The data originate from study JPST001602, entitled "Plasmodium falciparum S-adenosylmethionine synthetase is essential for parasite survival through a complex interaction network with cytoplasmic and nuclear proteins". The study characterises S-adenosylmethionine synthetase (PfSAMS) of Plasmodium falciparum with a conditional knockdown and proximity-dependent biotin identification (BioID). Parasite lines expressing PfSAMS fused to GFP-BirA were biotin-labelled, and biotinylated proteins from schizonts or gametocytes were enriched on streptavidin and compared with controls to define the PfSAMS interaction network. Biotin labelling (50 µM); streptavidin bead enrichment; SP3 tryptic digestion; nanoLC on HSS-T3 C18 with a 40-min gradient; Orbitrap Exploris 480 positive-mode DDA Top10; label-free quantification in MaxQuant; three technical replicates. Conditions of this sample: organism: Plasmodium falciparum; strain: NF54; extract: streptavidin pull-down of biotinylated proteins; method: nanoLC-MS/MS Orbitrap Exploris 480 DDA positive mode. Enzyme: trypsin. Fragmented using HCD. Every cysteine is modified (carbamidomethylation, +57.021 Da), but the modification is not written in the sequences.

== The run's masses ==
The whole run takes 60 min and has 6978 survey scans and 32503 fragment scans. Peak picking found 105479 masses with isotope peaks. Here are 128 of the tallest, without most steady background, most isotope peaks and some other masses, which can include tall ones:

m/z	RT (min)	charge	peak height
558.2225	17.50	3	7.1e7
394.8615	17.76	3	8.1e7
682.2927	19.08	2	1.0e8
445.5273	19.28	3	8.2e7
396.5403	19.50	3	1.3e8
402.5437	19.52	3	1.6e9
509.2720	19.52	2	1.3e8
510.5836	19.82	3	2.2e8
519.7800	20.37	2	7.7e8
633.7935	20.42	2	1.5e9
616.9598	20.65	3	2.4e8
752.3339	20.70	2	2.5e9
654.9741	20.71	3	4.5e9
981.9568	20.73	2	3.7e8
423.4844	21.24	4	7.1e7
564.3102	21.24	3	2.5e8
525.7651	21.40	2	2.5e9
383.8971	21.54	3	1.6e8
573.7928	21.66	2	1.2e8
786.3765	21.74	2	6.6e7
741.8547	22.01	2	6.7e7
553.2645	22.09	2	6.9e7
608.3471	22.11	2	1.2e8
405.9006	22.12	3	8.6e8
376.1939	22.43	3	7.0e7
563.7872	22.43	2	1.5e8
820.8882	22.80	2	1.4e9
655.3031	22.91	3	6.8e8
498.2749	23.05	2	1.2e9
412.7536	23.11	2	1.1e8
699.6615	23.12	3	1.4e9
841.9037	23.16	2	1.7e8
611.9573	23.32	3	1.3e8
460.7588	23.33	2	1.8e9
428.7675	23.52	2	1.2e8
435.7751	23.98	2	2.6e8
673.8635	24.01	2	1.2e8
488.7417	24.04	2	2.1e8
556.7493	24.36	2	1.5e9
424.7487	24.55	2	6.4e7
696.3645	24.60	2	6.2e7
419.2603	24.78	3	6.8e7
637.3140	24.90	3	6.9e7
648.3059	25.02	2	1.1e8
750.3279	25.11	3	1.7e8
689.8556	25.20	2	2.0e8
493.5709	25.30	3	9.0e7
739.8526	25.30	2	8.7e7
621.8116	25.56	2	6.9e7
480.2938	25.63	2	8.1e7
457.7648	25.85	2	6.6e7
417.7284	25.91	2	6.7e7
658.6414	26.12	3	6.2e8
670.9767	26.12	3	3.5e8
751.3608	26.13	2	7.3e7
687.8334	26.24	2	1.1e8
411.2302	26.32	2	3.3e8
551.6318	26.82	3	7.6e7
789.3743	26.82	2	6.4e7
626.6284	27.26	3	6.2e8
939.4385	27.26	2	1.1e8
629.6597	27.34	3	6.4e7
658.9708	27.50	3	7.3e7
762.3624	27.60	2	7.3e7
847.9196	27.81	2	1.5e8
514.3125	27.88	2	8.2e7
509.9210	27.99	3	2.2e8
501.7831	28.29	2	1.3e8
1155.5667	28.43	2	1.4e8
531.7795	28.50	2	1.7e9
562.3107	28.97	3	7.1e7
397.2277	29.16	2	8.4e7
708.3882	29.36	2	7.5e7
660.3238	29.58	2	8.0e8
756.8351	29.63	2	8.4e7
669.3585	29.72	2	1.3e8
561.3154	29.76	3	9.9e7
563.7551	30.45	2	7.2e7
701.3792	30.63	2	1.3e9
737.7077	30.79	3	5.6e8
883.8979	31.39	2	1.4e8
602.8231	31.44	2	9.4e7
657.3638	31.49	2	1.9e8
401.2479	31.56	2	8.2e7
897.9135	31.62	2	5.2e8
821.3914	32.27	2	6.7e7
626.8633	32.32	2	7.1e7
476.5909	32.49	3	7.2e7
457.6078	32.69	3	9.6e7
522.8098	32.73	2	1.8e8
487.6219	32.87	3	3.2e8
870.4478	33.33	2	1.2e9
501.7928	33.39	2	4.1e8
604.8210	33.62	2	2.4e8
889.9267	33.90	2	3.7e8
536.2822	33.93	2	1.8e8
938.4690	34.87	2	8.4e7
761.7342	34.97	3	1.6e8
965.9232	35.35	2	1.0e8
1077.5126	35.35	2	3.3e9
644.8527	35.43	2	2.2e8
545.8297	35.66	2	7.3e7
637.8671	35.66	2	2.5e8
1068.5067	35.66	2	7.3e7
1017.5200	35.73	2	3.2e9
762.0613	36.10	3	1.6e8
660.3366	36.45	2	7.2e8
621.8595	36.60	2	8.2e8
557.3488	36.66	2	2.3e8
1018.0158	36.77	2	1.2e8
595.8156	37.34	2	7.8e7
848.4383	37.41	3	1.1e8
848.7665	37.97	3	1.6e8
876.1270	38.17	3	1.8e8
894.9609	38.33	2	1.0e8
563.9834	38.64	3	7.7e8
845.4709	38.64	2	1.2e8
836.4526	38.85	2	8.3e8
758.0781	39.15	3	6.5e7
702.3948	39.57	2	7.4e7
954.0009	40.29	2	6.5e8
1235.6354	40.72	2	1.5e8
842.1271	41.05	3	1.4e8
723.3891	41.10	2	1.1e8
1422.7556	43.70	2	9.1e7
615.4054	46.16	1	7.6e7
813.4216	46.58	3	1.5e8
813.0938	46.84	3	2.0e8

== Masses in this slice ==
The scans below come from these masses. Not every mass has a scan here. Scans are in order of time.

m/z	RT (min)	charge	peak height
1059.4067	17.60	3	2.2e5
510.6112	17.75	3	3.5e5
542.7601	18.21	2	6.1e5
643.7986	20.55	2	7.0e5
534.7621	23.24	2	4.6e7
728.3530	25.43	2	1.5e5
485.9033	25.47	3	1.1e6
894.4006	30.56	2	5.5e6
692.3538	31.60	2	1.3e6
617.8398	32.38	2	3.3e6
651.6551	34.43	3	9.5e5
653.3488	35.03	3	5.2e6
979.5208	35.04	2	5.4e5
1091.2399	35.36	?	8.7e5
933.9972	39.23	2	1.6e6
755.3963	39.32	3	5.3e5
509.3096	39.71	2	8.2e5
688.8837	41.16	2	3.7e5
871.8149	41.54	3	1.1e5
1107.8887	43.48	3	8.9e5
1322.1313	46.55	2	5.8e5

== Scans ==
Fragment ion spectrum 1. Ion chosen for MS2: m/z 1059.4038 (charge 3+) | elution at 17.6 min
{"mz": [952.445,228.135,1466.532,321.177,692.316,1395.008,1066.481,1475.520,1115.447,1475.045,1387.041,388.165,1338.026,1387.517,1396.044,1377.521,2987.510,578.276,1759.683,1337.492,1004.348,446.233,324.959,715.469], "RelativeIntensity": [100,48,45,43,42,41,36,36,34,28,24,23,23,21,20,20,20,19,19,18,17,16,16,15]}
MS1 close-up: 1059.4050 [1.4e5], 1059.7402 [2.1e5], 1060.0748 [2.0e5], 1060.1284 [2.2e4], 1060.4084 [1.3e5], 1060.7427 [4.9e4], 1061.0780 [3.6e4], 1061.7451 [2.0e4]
Leading candidate: NLCDSNNEGNYHCDQECNPYNEQSSK (90%)
Annotation: 321.18 [y(3)]; 578.28 [y(5)]; 692.32 [y(6)]; 952.45 [y(8)]; 1066.48 [y(9)]; 1115.45 [y(18)²⁺]; 1337.49 [y(22)²⁺]; 1395.01 [y(23)²⁺]; 1475.05 [y(24)²⁺]; 228.14 [b(2)]; 388.17 [b(3)]; 1466.53 [y(24)-NH3²⁺]

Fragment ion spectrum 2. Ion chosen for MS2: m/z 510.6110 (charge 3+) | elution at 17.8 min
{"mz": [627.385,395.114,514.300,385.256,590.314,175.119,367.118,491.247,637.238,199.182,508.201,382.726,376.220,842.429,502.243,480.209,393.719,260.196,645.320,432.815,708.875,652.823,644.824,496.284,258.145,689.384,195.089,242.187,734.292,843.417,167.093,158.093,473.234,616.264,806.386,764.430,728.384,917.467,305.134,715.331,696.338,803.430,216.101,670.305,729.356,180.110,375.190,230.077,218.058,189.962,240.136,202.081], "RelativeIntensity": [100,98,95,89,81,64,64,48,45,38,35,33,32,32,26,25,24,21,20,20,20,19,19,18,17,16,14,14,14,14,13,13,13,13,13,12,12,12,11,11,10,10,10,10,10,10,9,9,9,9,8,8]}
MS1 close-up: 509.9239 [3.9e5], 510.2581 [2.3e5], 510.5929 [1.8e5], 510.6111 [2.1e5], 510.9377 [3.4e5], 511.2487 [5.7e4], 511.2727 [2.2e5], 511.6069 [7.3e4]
Leading candidate: LKNEKDDVNDVIK (90%)
Annotation: 260.20 [y(2)]; 917.47 [y(8)]; 644.82 [y(11)²⁺]; 708.88 [y(12)²⁺]; 242.19 [b(2)]; 728.38 [b(6)]; 843.42 [b(7)]; 645.32 [y(11)²⁺+i]

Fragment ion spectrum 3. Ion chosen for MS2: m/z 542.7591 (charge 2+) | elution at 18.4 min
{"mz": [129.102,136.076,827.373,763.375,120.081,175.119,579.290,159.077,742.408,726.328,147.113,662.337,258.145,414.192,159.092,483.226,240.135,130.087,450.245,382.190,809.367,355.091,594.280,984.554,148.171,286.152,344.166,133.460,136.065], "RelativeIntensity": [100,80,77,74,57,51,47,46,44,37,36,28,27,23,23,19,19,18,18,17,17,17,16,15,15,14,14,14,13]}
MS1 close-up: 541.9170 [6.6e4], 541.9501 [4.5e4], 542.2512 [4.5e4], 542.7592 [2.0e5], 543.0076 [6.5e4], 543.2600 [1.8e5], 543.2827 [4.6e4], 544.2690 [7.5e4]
Leading candidate: TGVTM(ox)EQFR (99%)
Annotation: 175.12 [y(1)]; 450.25 [y(3)]; 579.29 [y(4)]; 726.33 [y(5)]; 827.37 [y(6)]; 414.19 [y(6)²⁺]; 159.08 [b(2)]; 258.15 [b(3)]; 763.38 [y(6)-CH4SO]; 809.37 [y(6)-H2O]; 382.19 [y(6)-CH4SO²⁺]; 483.23 [y(8)-H2O²⁺]; 240.14 [b(3)-H2O]; 120.08 [imm(F)]

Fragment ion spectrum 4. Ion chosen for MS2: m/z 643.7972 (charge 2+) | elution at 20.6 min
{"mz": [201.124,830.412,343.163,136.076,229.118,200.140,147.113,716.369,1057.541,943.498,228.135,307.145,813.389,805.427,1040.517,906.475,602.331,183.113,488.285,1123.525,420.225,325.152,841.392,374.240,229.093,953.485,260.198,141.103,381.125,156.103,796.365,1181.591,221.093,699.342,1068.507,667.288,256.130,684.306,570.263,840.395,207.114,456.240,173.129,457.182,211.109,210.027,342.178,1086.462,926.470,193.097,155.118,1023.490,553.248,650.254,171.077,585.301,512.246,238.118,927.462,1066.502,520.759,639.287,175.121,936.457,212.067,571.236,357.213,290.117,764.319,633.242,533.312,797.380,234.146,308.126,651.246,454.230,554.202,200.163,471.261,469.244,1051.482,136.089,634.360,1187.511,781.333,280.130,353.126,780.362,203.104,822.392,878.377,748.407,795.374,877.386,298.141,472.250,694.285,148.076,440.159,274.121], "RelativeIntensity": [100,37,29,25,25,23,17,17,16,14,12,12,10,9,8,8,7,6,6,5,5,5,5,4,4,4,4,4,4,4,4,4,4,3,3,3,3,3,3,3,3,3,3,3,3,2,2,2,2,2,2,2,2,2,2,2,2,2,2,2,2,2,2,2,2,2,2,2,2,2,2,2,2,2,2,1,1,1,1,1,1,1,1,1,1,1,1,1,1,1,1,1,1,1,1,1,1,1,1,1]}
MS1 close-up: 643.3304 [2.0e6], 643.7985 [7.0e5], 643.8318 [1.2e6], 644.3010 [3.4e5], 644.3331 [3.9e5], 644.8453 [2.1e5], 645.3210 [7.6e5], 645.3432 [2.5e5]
Leading candidate: YGCTGNTLICK (99%)
Annotation: 147.11 [y(1)]; 307.15 [y(2)]; 420.23 [y(3)]; 533.31 [y(4)]; 634.36 [y(5)]; 748.41 [y(6)]; 805.43 [y(7)]; 906.48 [y(8)]; 1066.50 [y(9)]; 1123.53 [y(10)]; 221.09 [b(2)]; 381.13 [b(3)]; 290.12 [y(2)-NH3]; 193.10 [a(2)]; 353.13 [a(3)]; 136.08 [imm(Y)]

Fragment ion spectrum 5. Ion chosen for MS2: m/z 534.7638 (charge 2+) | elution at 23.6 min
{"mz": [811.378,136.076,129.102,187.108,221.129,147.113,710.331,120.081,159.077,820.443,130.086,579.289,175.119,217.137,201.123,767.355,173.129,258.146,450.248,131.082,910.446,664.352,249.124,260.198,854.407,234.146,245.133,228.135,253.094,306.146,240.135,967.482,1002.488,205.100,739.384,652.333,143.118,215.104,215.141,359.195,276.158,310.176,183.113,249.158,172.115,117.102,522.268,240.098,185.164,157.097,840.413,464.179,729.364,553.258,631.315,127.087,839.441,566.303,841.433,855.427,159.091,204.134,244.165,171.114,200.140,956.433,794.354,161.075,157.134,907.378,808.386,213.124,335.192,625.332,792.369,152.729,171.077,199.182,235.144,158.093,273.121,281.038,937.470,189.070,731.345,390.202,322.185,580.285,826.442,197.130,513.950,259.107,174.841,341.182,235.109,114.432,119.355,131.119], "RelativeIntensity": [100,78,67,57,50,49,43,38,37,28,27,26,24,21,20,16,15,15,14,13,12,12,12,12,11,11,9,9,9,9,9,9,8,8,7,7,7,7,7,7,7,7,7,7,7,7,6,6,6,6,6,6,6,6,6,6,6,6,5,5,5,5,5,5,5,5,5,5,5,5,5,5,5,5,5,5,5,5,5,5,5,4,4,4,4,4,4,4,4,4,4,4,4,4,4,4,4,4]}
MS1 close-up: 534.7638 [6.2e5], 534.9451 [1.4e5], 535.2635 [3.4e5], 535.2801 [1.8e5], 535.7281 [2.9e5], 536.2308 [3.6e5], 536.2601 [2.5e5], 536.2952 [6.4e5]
Compared with scan 3, this peptide measures about 15.99 Da lighter. Recurring here: that scan's b(2), b(3), y(1), y(3) and y(4). Shifted by that mass: that scan's y(5) to 710.33, y(6) to 811.38.
Leading candidate: TGVTMEQFR (99%)
Annotation: 175.12 [y(1)]; 322.19 [y(2)]; 450.25 [y(3)]; 579.29 [y(4)]; 710.33 [y(5)]; 811.38 [y(6)]; 910.45 [y(7)]; 159.08 [b(2)]; 258.15 [b(3)]; 359.20 [b(4)]; 158.09 [y(1)-NH3]; 794.35 [y(6)-NH3]; 240.14 [b(3)-H2O]; 341.18 [b(4)-H2O]; 131.08 [a(2)]; 120.08 [imm(F)]

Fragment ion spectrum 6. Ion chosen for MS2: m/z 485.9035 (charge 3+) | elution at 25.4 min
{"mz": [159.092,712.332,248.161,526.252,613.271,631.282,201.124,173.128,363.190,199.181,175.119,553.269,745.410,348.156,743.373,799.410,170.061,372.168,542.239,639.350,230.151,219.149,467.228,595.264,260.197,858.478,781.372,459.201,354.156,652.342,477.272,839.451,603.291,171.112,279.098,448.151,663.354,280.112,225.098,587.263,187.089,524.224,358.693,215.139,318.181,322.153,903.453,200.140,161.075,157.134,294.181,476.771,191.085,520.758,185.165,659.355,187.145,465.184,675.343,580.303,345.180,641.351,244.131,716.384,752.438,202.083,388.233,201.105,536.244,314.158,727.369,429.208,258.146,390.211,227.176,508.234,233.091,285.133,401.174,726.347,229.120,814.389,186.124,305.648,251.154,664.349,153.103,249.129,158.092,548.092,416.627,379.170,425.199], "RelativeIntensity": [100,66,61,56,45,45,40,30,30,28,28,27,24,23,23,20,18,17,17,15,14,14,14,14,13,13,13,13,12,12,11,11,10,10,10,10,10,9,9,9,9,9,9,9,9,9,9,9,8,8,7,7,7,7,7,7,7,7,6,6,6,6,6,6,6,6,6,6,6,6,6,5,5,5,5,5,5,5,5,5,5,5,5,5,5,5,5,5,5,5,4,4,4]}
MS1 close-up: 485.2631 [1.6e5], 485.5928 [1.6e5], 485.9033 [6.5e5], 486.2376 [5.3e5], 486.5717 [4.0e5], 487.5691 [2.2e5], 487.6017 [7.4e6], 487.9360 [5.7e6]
Leading candidate: SFHSTAIWYDTK (99%)
Annotation: 248.16 [y(2)]; 363.19 [y(3)]; 526.25 [y(4)]; 712.33 [y(5)]; 372.17 [b(3)]; 459.20 [b(4)]; 631.28 [b(6)]; 230.15 [y(2)-H2O]; 345.18 [y(3)-H2O]; 348.16 [y(5)-NH3²⁺]; 354.16 [b(3)-H2O]; 542.24 [b(5)-H2O]; 613.27 [b(6)-H2O]; 603.29 [a(6)]; 225.10 [internal HS]; 279.10 [internal YD]; 285.13 [internal FH]; 159.09 [imm(W)]

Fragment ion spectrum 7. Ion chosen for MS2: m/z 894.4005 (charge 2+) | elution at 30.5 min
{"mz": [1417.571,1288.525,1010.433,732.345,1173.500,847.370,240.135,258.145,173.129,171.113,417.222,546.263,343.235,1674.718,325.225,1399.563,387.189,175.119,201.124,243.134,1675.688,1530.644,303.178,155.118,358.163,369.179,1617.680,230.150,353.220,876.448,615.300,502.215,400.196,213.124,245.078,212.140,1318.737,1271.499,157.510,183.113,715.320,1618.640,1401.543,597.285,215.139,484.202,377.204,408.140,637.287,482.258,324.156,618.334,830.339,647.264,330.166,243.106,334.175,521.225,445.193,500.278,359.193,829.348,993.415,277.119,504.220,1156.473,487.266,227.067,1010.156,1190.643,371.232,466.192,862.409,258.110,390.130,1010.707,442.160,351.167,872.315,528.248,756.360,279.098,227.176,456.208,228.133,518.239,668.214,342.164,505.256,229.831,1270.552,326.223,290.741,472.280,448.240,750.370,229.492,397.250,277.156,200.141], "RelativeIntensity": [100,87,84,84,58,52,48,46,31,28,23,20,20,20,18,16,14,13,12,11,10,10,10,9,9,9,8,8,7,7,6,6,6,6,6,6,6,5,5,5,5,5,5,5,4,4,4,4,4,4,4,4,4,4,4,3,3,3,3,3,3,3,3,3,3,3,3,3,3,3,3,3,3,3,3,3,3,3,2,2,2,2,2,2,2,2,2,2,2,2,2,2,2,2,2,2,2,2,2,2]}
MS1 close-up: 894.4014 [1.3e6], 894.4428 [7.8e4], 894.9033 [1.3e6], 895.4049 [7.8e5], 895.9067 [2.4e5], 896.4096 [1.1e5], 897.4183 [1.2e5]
Leading candidate: IGSIEDYYDWENQR (99%)
Annotation: 175.12 [y(1)]; 303.18 [y(2)]; 417.22 [y(3)]; 546.26 [y(4)]; 732.35 [y(5)]; 847.37 [y(6)]; 1010.43 [y(7)]; 1173.50 [y(8)]; 1288.53 [y(9)]; 1417.57 [y(10)]; 1530.64 [y(11)]; 1617.68 [y(12)]; 1674.72 [y(13)]; 171.11 [b(2)]; 258.15 [b(3)]; 371.23 [b(4)]; 500.28 [b(5)]; 615.30 [b(6)]; 400.20 [y(3)-NH3]; 715.32 [y(5)-NH3]; 830.34 [y(6)-NH3]; 993.42 [y(7)-NH3]; 1156.47 [y(8)-NH3]; 1271.50 [y(9)-NH3]; 1399.56 [y(10)-H2O]; 240.14 [b(3)-H2O]; 353.22 [b(4)-H2O]; 482.26 [b(5)-H2O]; 597.29 [b(6)-H2O]; 230.15 [a(3)]; 343.24 [a(4)]; 472.28 [a(5)]; 173.13 [internal SI-CO]; 183.11 [internal SI-H2O]; 201.12 [internal SI]; 215.14 [internal IE-CO]; 227.07 [internal ED-H2O]; 243.13 [internal IE]; 245.08 [internal ED]; 279.10 [internal DY]; 330.17 [internal SIE]; 358.16 [internal IED]; 387.19 [internal GSIE]; 390.13 [internal EDY-H2O]; 408.14 [internal EDY]; 442.16 [internal DYY]; 445.19 [internal SIED]; 521.23 [internal IEDY]

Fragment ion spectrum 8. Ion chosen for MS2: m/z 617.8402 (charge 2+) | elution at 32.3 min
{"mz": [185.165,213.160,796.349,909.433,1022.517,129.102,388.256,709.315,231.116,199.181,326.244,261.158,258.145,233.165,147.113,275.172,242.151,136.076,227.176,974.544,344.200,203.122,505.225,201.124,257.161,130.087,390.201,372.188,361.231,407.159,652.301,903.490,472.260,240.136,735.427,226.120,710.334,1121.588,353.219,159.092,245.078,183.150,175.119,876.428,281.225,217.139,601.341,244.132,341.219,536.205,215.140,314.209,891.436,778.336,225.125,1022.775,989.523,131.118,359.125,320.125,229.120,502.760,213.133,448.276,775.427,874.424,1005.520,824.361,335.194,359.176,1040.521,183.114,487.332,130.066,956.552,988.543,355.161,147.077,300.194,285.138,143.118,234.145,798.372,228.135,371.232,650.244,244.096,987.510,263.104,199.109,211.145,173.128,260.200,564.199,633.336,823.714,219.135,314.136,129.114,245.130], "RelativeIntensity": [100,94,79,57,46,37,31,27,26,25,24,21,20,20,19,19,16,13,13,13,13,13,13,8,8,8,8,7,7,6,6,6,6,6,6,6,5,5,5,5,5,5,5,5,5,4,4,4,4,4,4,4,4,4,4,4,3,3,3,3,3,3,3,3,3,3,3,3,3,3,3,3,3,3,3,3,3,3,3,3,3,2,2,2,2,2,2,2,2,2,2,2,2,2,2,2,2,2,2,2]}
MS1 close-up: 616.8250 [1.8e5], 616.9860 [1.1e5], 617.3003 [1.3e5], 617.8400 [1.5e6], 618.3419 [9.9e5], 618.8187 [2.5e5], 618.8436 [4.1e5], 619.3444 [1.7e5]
Leading candidate: LVILSGFDENK (99%)
Annotation: 147.11 [y(1)]; 261.16 [y(2)]; 390.20 [y(3)]; 505.23 [y(4)]; 652.30 [y(5)]; 709.32 [y(6)]; 355.16 [y(6)²⁺]; 796.35 [y(7)]; 909.43 [y(8)]; 1022.52 [y(9)]; 1121.59 [y(10)]; 213.16 [b(2)]; 326.24 [b(3)]; 129.10 [y(1)-H2O]; 130.09 [y(1)-NH3]; 244.13 [y(2)-NH3]; 372.19 [y(3)-H2O]; 778.34 [y(7)-H2O]; 502.76 [y(9)-H2O²⁺]; 185.17 [a(2)]; 173.13 [internal LS-CO]; 183.11 [internal LS-H2O]; 199.18 [internal IL-CO]; 201.12 [internal LS]; 227.18 [internal IL]; 240.14 [internal LSG-H2O]; 245.08 [internal DE]; 258.15 [internal LSG]; 263.10 [internal FD]; 314.21 [internal ILS]; 320.13 [internal GFD]; 371.23 [internal ILSG]; 407.16 [internal SGFD]

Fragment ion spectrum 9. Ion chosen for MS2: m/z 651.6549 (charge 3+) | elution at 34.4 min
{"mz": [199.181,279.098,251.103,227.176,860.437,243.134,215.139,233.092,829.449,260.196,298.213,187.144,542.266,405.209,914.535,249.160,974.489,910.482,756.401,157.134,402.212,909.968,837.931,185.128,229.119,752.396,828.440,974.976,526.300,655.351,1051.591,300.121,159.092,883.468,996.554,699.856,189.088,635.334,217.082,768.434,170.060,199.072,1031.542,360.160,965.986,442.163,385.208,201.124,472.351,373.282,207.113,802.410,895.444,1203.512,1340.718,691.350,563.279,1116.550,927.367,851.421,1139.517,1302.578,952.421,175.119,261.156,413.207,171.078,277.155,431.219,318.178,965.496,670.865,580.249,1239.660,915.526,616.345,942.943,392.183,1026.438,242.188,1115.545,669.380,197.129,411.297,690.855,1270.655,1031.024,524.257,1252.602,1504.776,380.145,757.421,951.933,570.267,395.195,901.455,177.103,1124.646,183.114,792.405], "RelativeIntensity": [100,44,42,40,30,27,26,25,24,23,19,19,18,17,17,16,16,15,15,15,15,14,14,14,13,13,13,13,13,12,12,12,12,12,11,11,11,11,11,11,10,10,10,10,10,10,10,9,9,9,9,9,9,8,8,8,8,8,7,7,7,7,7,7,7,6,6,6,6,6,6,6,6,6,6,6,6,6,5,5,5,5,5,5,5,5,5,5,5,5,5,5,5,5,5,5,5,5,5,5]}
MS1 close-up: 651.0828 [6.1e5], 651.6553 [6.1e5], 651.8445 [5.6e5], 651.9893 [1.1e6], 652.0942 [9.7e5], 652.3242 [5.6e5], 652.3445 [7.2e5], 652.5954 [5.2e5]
Leading candidate: YDYLESMHNNVDVLLK (99%)
Annotation: 260.20 [y(2)]; 373.28 [y(3)]; 187.14 [y(3)²⁺]; 472.35 [y(4)]; 914.54 [y(8)]; 1051.59 [y(9)]; 526.30 [y(9)²⁺]; 635.33 [y(11)²⁺]; 699.86 [y(12)²⁺]; 756.40 [y(13)²⁺]; 837.93 [y(14)²⁺]; 895.44 [y(15)²⁺]; 279.10 [b(2)]; 442.16 [b(3)]; 242.19 [y(2)-H2O]; 690.86 [y(12)-H2O²⁺]; 691.35 [y(12)-NH3²⁺]; 251.10 [a(2)]; 392.18 [internal DYL]

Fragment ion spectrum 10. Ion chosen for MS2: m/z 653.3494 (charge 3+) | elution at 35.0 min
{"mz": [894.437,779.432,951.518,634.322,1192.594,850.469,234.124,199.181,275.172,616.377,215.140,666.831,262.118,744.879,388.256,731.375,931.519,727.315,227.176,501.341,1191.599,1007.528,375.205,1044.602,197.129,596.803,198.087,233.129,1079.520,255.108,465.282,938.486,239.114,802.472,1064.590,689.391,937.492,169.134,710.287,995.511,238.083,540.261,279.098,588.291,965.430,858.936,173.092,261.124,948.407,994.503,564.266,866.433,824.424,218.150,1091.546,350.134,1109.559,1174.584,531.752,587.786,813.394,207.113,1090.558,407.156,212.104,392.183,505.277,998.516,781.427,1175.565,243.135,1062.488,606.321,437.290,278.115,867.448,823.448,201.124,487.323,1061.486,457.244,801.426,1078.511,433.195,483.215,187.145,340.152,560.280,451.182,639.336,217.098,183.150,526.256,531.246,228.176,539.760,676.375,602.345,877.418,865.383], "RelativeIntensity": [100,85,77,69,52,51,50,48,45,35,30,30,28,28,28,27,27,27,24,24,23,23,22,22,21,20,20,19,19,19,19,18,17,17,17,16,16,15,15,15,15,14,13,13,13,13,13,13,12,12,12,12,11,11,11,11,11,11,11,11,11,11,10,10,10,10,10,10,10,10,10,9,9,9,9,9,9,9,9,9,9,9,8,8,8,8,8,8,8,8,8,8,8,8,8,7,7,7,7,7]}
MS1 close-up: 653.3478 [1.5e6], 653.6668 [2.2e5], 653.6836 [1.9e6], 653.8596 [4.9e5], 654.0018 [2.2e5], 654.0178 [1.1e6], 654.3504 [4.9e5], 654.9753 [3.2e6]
Leading candidate: KVNYEPYLTAYDLIGAK (99%)
Annotation: 218.15 [y(2)]; 275.17 [y(3)]; 388.26 [y(4)]; 501.34 [y(5)]; 779.43 [y(7)]; 850.47 [y(8)]; 951.52 [y(9)]; 505.28 [b(4)]; 634.32 [b(5)]; 731.38 [b(6)]; 894.44 [b(7)]; 1007.53 [b(8)]; 201.12 [y(2)-NH3]; 877.42 [b(7)-NH3]; 1090.56 [b(9)-H2O]; 1091.55 [b(9)-NH3]; 350.13 [internal AYD]; 392.18 [internal YDL]; 407.16 [internal NYE]; 451.18 [internal TAYD]

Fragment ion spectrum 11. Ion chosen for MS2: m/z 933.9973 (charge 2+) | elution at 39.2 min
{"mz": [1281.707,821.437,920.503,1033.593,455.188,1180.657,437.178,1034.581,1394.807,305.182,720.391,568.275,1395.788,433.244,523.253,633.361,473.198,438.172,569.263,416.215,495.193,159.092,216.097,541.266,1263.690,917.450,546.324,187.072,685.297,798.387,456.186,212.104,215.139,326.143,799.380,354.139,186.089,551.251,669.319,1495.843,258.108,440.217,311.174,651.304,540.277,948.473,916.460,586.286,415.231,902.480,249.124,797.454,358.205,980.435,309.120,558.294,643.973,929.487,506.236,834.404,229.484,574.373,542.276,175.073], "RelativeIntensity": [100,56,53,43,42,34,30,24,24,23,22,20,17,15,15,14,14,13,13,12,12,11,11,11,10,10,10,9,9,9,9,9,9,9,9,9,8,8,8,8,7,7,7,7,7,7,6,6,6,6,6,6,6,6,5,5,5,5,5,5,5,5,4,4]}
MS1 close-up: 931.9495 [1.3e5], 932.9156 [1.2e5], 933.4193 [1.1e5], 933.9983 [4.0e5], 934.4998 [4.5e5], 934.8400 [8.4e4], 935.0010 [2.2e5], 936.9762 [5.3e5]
Leading candidate: EGANTITFLVTSSLQGTK (99%)
Annotation: 305.18 [y(3)]; 433.24 [y(4)]; 546.32 [y(5)]; 633.36 [y(6)]; 720.39 [y(7)]; 821.44 [y(8)]; 920.50 [y(9)]; 1033.59 [y(10)]; 1180.66 [y(11)]; 1281.71 [y(12)]; 1394.81 [y(13)]; 1495.84 [y(14)]; 187.07 [b(2)]; 258.11 [b(3)]; 473.20 [b(5)]; 586.29 [b(6)]; 834.40 [b(8)]; 415.23 [y(4)-H2O]; 416.22 [y(4)-NH3]; 902.48 [y(9)-H2O]; 1263.69 [y(12)-H2O]; 354.14 [b(4)-H2O]; 455.19 [b(5)-H2O]; 568.28 [b(6)-H2O]; 569.26 [b(6)-NH3]; 669.32 [b(7)-H2O]; 929.49 [b(9)-H2O]; 558.29 [a(6)]; 175.07 [internal SS]; 186.09 [internal AN]; 215.14 [internal TI]; 216.10 [internal NT]; 249.12 [internal TF]

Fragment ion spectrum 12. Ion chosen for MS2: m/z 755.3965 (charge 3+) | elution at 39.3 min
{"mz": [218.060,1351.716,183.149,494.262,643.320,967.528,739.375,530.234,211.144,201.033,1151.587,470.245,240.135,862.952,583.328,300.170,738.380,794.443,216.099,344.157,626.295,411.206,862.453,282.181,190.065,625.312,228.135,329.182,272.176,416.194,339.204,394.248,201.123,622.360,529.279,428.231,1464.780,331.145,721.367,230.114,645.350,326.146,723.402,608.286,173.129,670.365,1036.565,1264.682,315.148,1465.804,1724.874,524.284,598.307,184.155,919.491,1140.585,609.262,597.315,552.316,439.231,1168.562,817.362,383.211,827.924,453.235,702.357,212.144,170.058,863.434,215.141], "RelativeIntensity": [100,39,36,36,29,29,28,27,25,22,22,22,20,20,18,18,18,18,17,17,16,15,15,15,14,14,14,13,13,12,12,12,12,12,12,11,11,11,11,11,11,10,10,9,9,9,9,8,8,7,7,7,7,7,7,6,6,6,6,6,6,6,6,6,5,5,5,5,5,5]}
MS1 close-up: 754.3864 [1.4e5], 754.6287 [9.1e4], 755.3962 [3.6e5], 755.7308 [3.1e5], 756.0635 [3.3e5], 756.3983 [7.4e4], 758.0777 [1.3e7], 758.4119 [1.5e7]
Leading candidate: GCIPLAGMISIDELATKPSYK (99%)
Annotation: 494.26 [y(4)]; 622.36 [y(5)]; 723.40 [y(6)]; 794.44 [y(7)]; 1036.57 [y(9)]; 1151.59 [y(10)]; 1264.68 [y(11)]; 1351.72 [y(12)]; 862.45 [y(16)²⁺]; 967.53 [y(18)²⁺]; 645.35 [y(18)³⁺]; 218.06 [b(2)]; 331.15 [b(3)]; 190.07 [a(2)]; 282.18 [internal PLA]; 339.20 [internal PLAG]; 470.25 [internal PLAGM]; 583.33 [internal PLAGMI]; 862.95 [y(16)²⁺+i]

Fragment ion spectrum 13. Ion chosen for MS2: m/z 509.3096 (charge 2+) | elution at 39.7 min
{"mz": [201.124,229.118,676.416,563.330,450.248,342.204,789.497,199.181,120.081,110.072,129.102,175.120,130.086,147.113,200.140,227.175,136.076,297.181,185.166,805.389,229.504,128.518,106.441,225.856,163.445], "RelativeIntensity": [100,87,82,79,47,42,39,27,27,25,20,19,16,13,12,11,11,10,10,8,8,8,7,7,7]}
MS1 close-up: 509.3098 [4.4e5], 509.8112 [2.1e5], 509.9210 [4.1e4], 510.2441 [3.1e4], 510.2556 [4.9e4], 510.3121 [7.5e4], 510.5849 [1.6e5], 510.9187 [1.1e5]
Leading candidate: DLLIIGFAR (99%)
Annotation: 175.12 [y(1)]; 450.25 [y(4)]; 563.33 [y(5)]; 676.42 [y(6)]; 789.50 [y(7)]; 229.12 [b(2)]; 342.20 [b(3)]; 201.12 [a(2)]; 199.18 [internal LL-CO]; 227.18 [internal LL]; 120.08 [imm(F)]

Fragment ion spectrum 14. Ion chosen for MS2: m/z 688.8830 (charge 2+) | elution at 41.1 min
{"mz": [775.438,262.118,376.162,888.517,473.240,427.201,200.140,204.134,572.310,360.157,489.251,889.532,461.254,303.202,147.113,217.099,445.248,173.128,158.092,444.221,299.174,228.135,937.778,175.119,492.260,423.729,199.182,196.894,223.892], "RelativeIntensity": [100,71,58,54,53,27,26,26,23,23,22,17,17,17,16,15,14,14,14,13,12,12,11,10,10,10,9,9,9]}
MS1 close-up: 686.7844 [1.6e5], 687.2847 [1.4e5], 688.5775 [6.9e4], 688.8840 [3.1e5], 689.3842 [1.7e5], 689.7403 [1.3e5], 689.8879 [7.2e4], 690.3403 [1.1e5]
Leading candidate: FNNIIPDFLVGK (99%)
Annotation: 147.11 [y(1)]; 204.13 [y(2)]; 303.20 [y(3)]; 775.44 [y(7)]; 888.52 [y(8)]; 262.12 [b(2)]; 376.16 [b(3)]; 489.25 [b(4)]; 461.25 [a(4)]; 200.14 [internal NI-CO]; 228.14 [internal NI]; 360.16 [internal PDF]; 473.24 [internal IPDF]; 572.31 [internal PDFLV]

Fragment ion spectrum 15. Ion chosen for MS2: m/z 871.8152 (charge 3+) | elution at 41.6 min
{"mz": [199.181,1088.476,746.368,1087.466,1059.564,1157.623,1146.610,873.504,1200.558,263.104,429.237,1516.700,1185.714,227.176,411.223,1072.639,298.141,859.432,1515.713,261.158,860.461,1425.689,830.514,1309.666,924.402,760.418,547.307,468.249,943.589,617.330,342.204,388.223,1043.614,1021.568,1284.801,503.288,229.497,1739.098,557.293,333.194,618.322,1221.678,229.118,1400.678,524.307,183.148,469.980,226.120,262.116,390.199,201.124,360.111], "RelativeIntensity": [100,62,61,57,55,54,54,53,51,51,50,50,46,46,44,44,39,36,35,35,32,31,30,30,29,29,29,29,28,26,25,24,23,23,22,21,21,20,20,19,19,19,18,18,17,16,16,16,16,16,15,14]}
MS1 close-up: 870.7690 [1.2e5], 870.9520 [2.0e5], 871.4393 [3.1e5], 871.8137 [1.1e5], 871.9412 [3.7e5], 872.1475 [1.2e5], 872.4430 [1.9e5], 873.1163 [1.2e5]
Leading candidate: no confident match
Seems to contain ions of: LIDSLIYFEDAEWK/2 at m/z 871.44, with 227.18 [b(2)]; 333.19 [y(2)]; 342.20 [b(3)]; 429.24 [b(4)]; 1087.47 [y(8)]; 1200.56 [y(9)]; 1400.68 [y(11)]

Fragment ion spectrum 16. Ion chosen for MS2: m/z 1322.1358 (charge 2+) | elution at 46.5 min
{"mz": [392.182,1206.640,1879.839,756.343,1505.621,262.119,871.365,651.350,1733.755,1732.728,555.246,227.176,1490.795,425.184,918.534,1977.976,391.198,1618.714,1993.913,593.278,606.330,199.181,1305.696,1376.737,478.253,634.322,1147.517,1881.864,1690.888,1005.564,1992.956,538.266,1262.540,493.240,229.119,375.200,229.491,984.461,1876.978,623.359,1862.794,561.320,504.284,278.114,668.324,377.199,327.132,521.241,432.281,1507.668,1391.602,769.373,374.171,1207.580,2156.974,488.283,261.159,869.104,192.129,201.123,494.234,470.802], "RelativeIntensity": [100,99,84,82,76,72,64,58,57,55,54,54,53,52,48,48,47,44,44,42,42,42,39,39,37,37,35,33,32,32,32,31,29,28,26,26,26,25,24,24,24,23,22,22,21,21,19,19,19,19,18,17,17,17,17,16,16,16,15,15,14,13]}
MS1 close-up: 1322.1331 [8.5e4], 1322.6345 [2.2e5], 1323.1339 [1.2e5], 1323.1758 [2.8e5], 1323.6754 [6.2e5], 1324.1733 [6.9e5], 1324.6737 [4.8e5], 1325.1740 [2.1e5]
Leading candidate: LLFNYIFNLNEDYLDYDTTEK (99%)
Annotation: 377.20 [y(3)]; 478.25 [y(4)]; 593.28 [y(5)]; 756.34 [y(6)]; 871.37 [y(7)]; 984.46 [y(8)]; 1147.52 [y(9)]; 1262.54 [y(10)]; 1391.60 [y(11)]; 1505.62 [y(12)]; 1618.71 [y(13)]; 1732.73 [y(14)]; 1879.84 [y(15)]; 227.18 [b(2)]; 488.28 [b(4)]; 651.35 [b(5)]; 1862.79 [y(15)-NH3]; 634.32 [b(5)-NH3]; 199.18 [a(2)]; 623.36 [a(5)]; 375.20 [internal LFN]; 391.20 [internal NYI]; 392.18 [internal DYL]; 425.18 [internal FNY]; 538.27 [internal LFNY]; 555.25 [internal YLDY]

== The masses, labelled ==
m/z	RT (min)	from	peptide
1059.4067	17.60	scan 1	NLCDSNNEGNYHCDQECNPYNEQSSK
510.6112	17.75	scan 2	LKNEKDDVNDVIK
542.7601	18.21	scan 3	TGVTM(ox)EQFR
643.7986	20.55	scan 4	YGCTGNTLICK
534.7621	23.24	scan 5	TGVTMEQFR
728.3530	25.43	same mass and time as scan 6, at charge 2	SFHSTAIWYDTK
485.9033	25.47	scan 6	SFHSTAIWYDTK
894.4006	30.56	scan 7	IGSIEDYYDWENQR
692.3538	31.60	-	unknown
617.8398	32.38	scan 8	LVILSGFDENK
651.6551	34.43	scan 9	YDYLESMHNNVDVLLK
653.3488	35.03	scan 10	KVNYEPYLTAYDLIGAK
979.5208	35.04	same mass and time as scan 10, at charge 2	KVNYEPYLTAYDLIGAK
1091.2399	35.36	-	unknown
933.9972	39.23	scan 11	EGANTITFLVTSSLQGTK
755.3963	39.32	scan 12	GCIPLAGMISIDELATKPSYK
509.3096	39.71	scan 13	DLLIIGFAR
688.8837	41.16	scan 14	FNNIIPDFLVGK
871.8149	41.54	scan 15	unknown
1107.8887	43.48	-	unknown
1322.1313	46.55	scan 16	LLFNYIFNLNEDYLDYDTTEK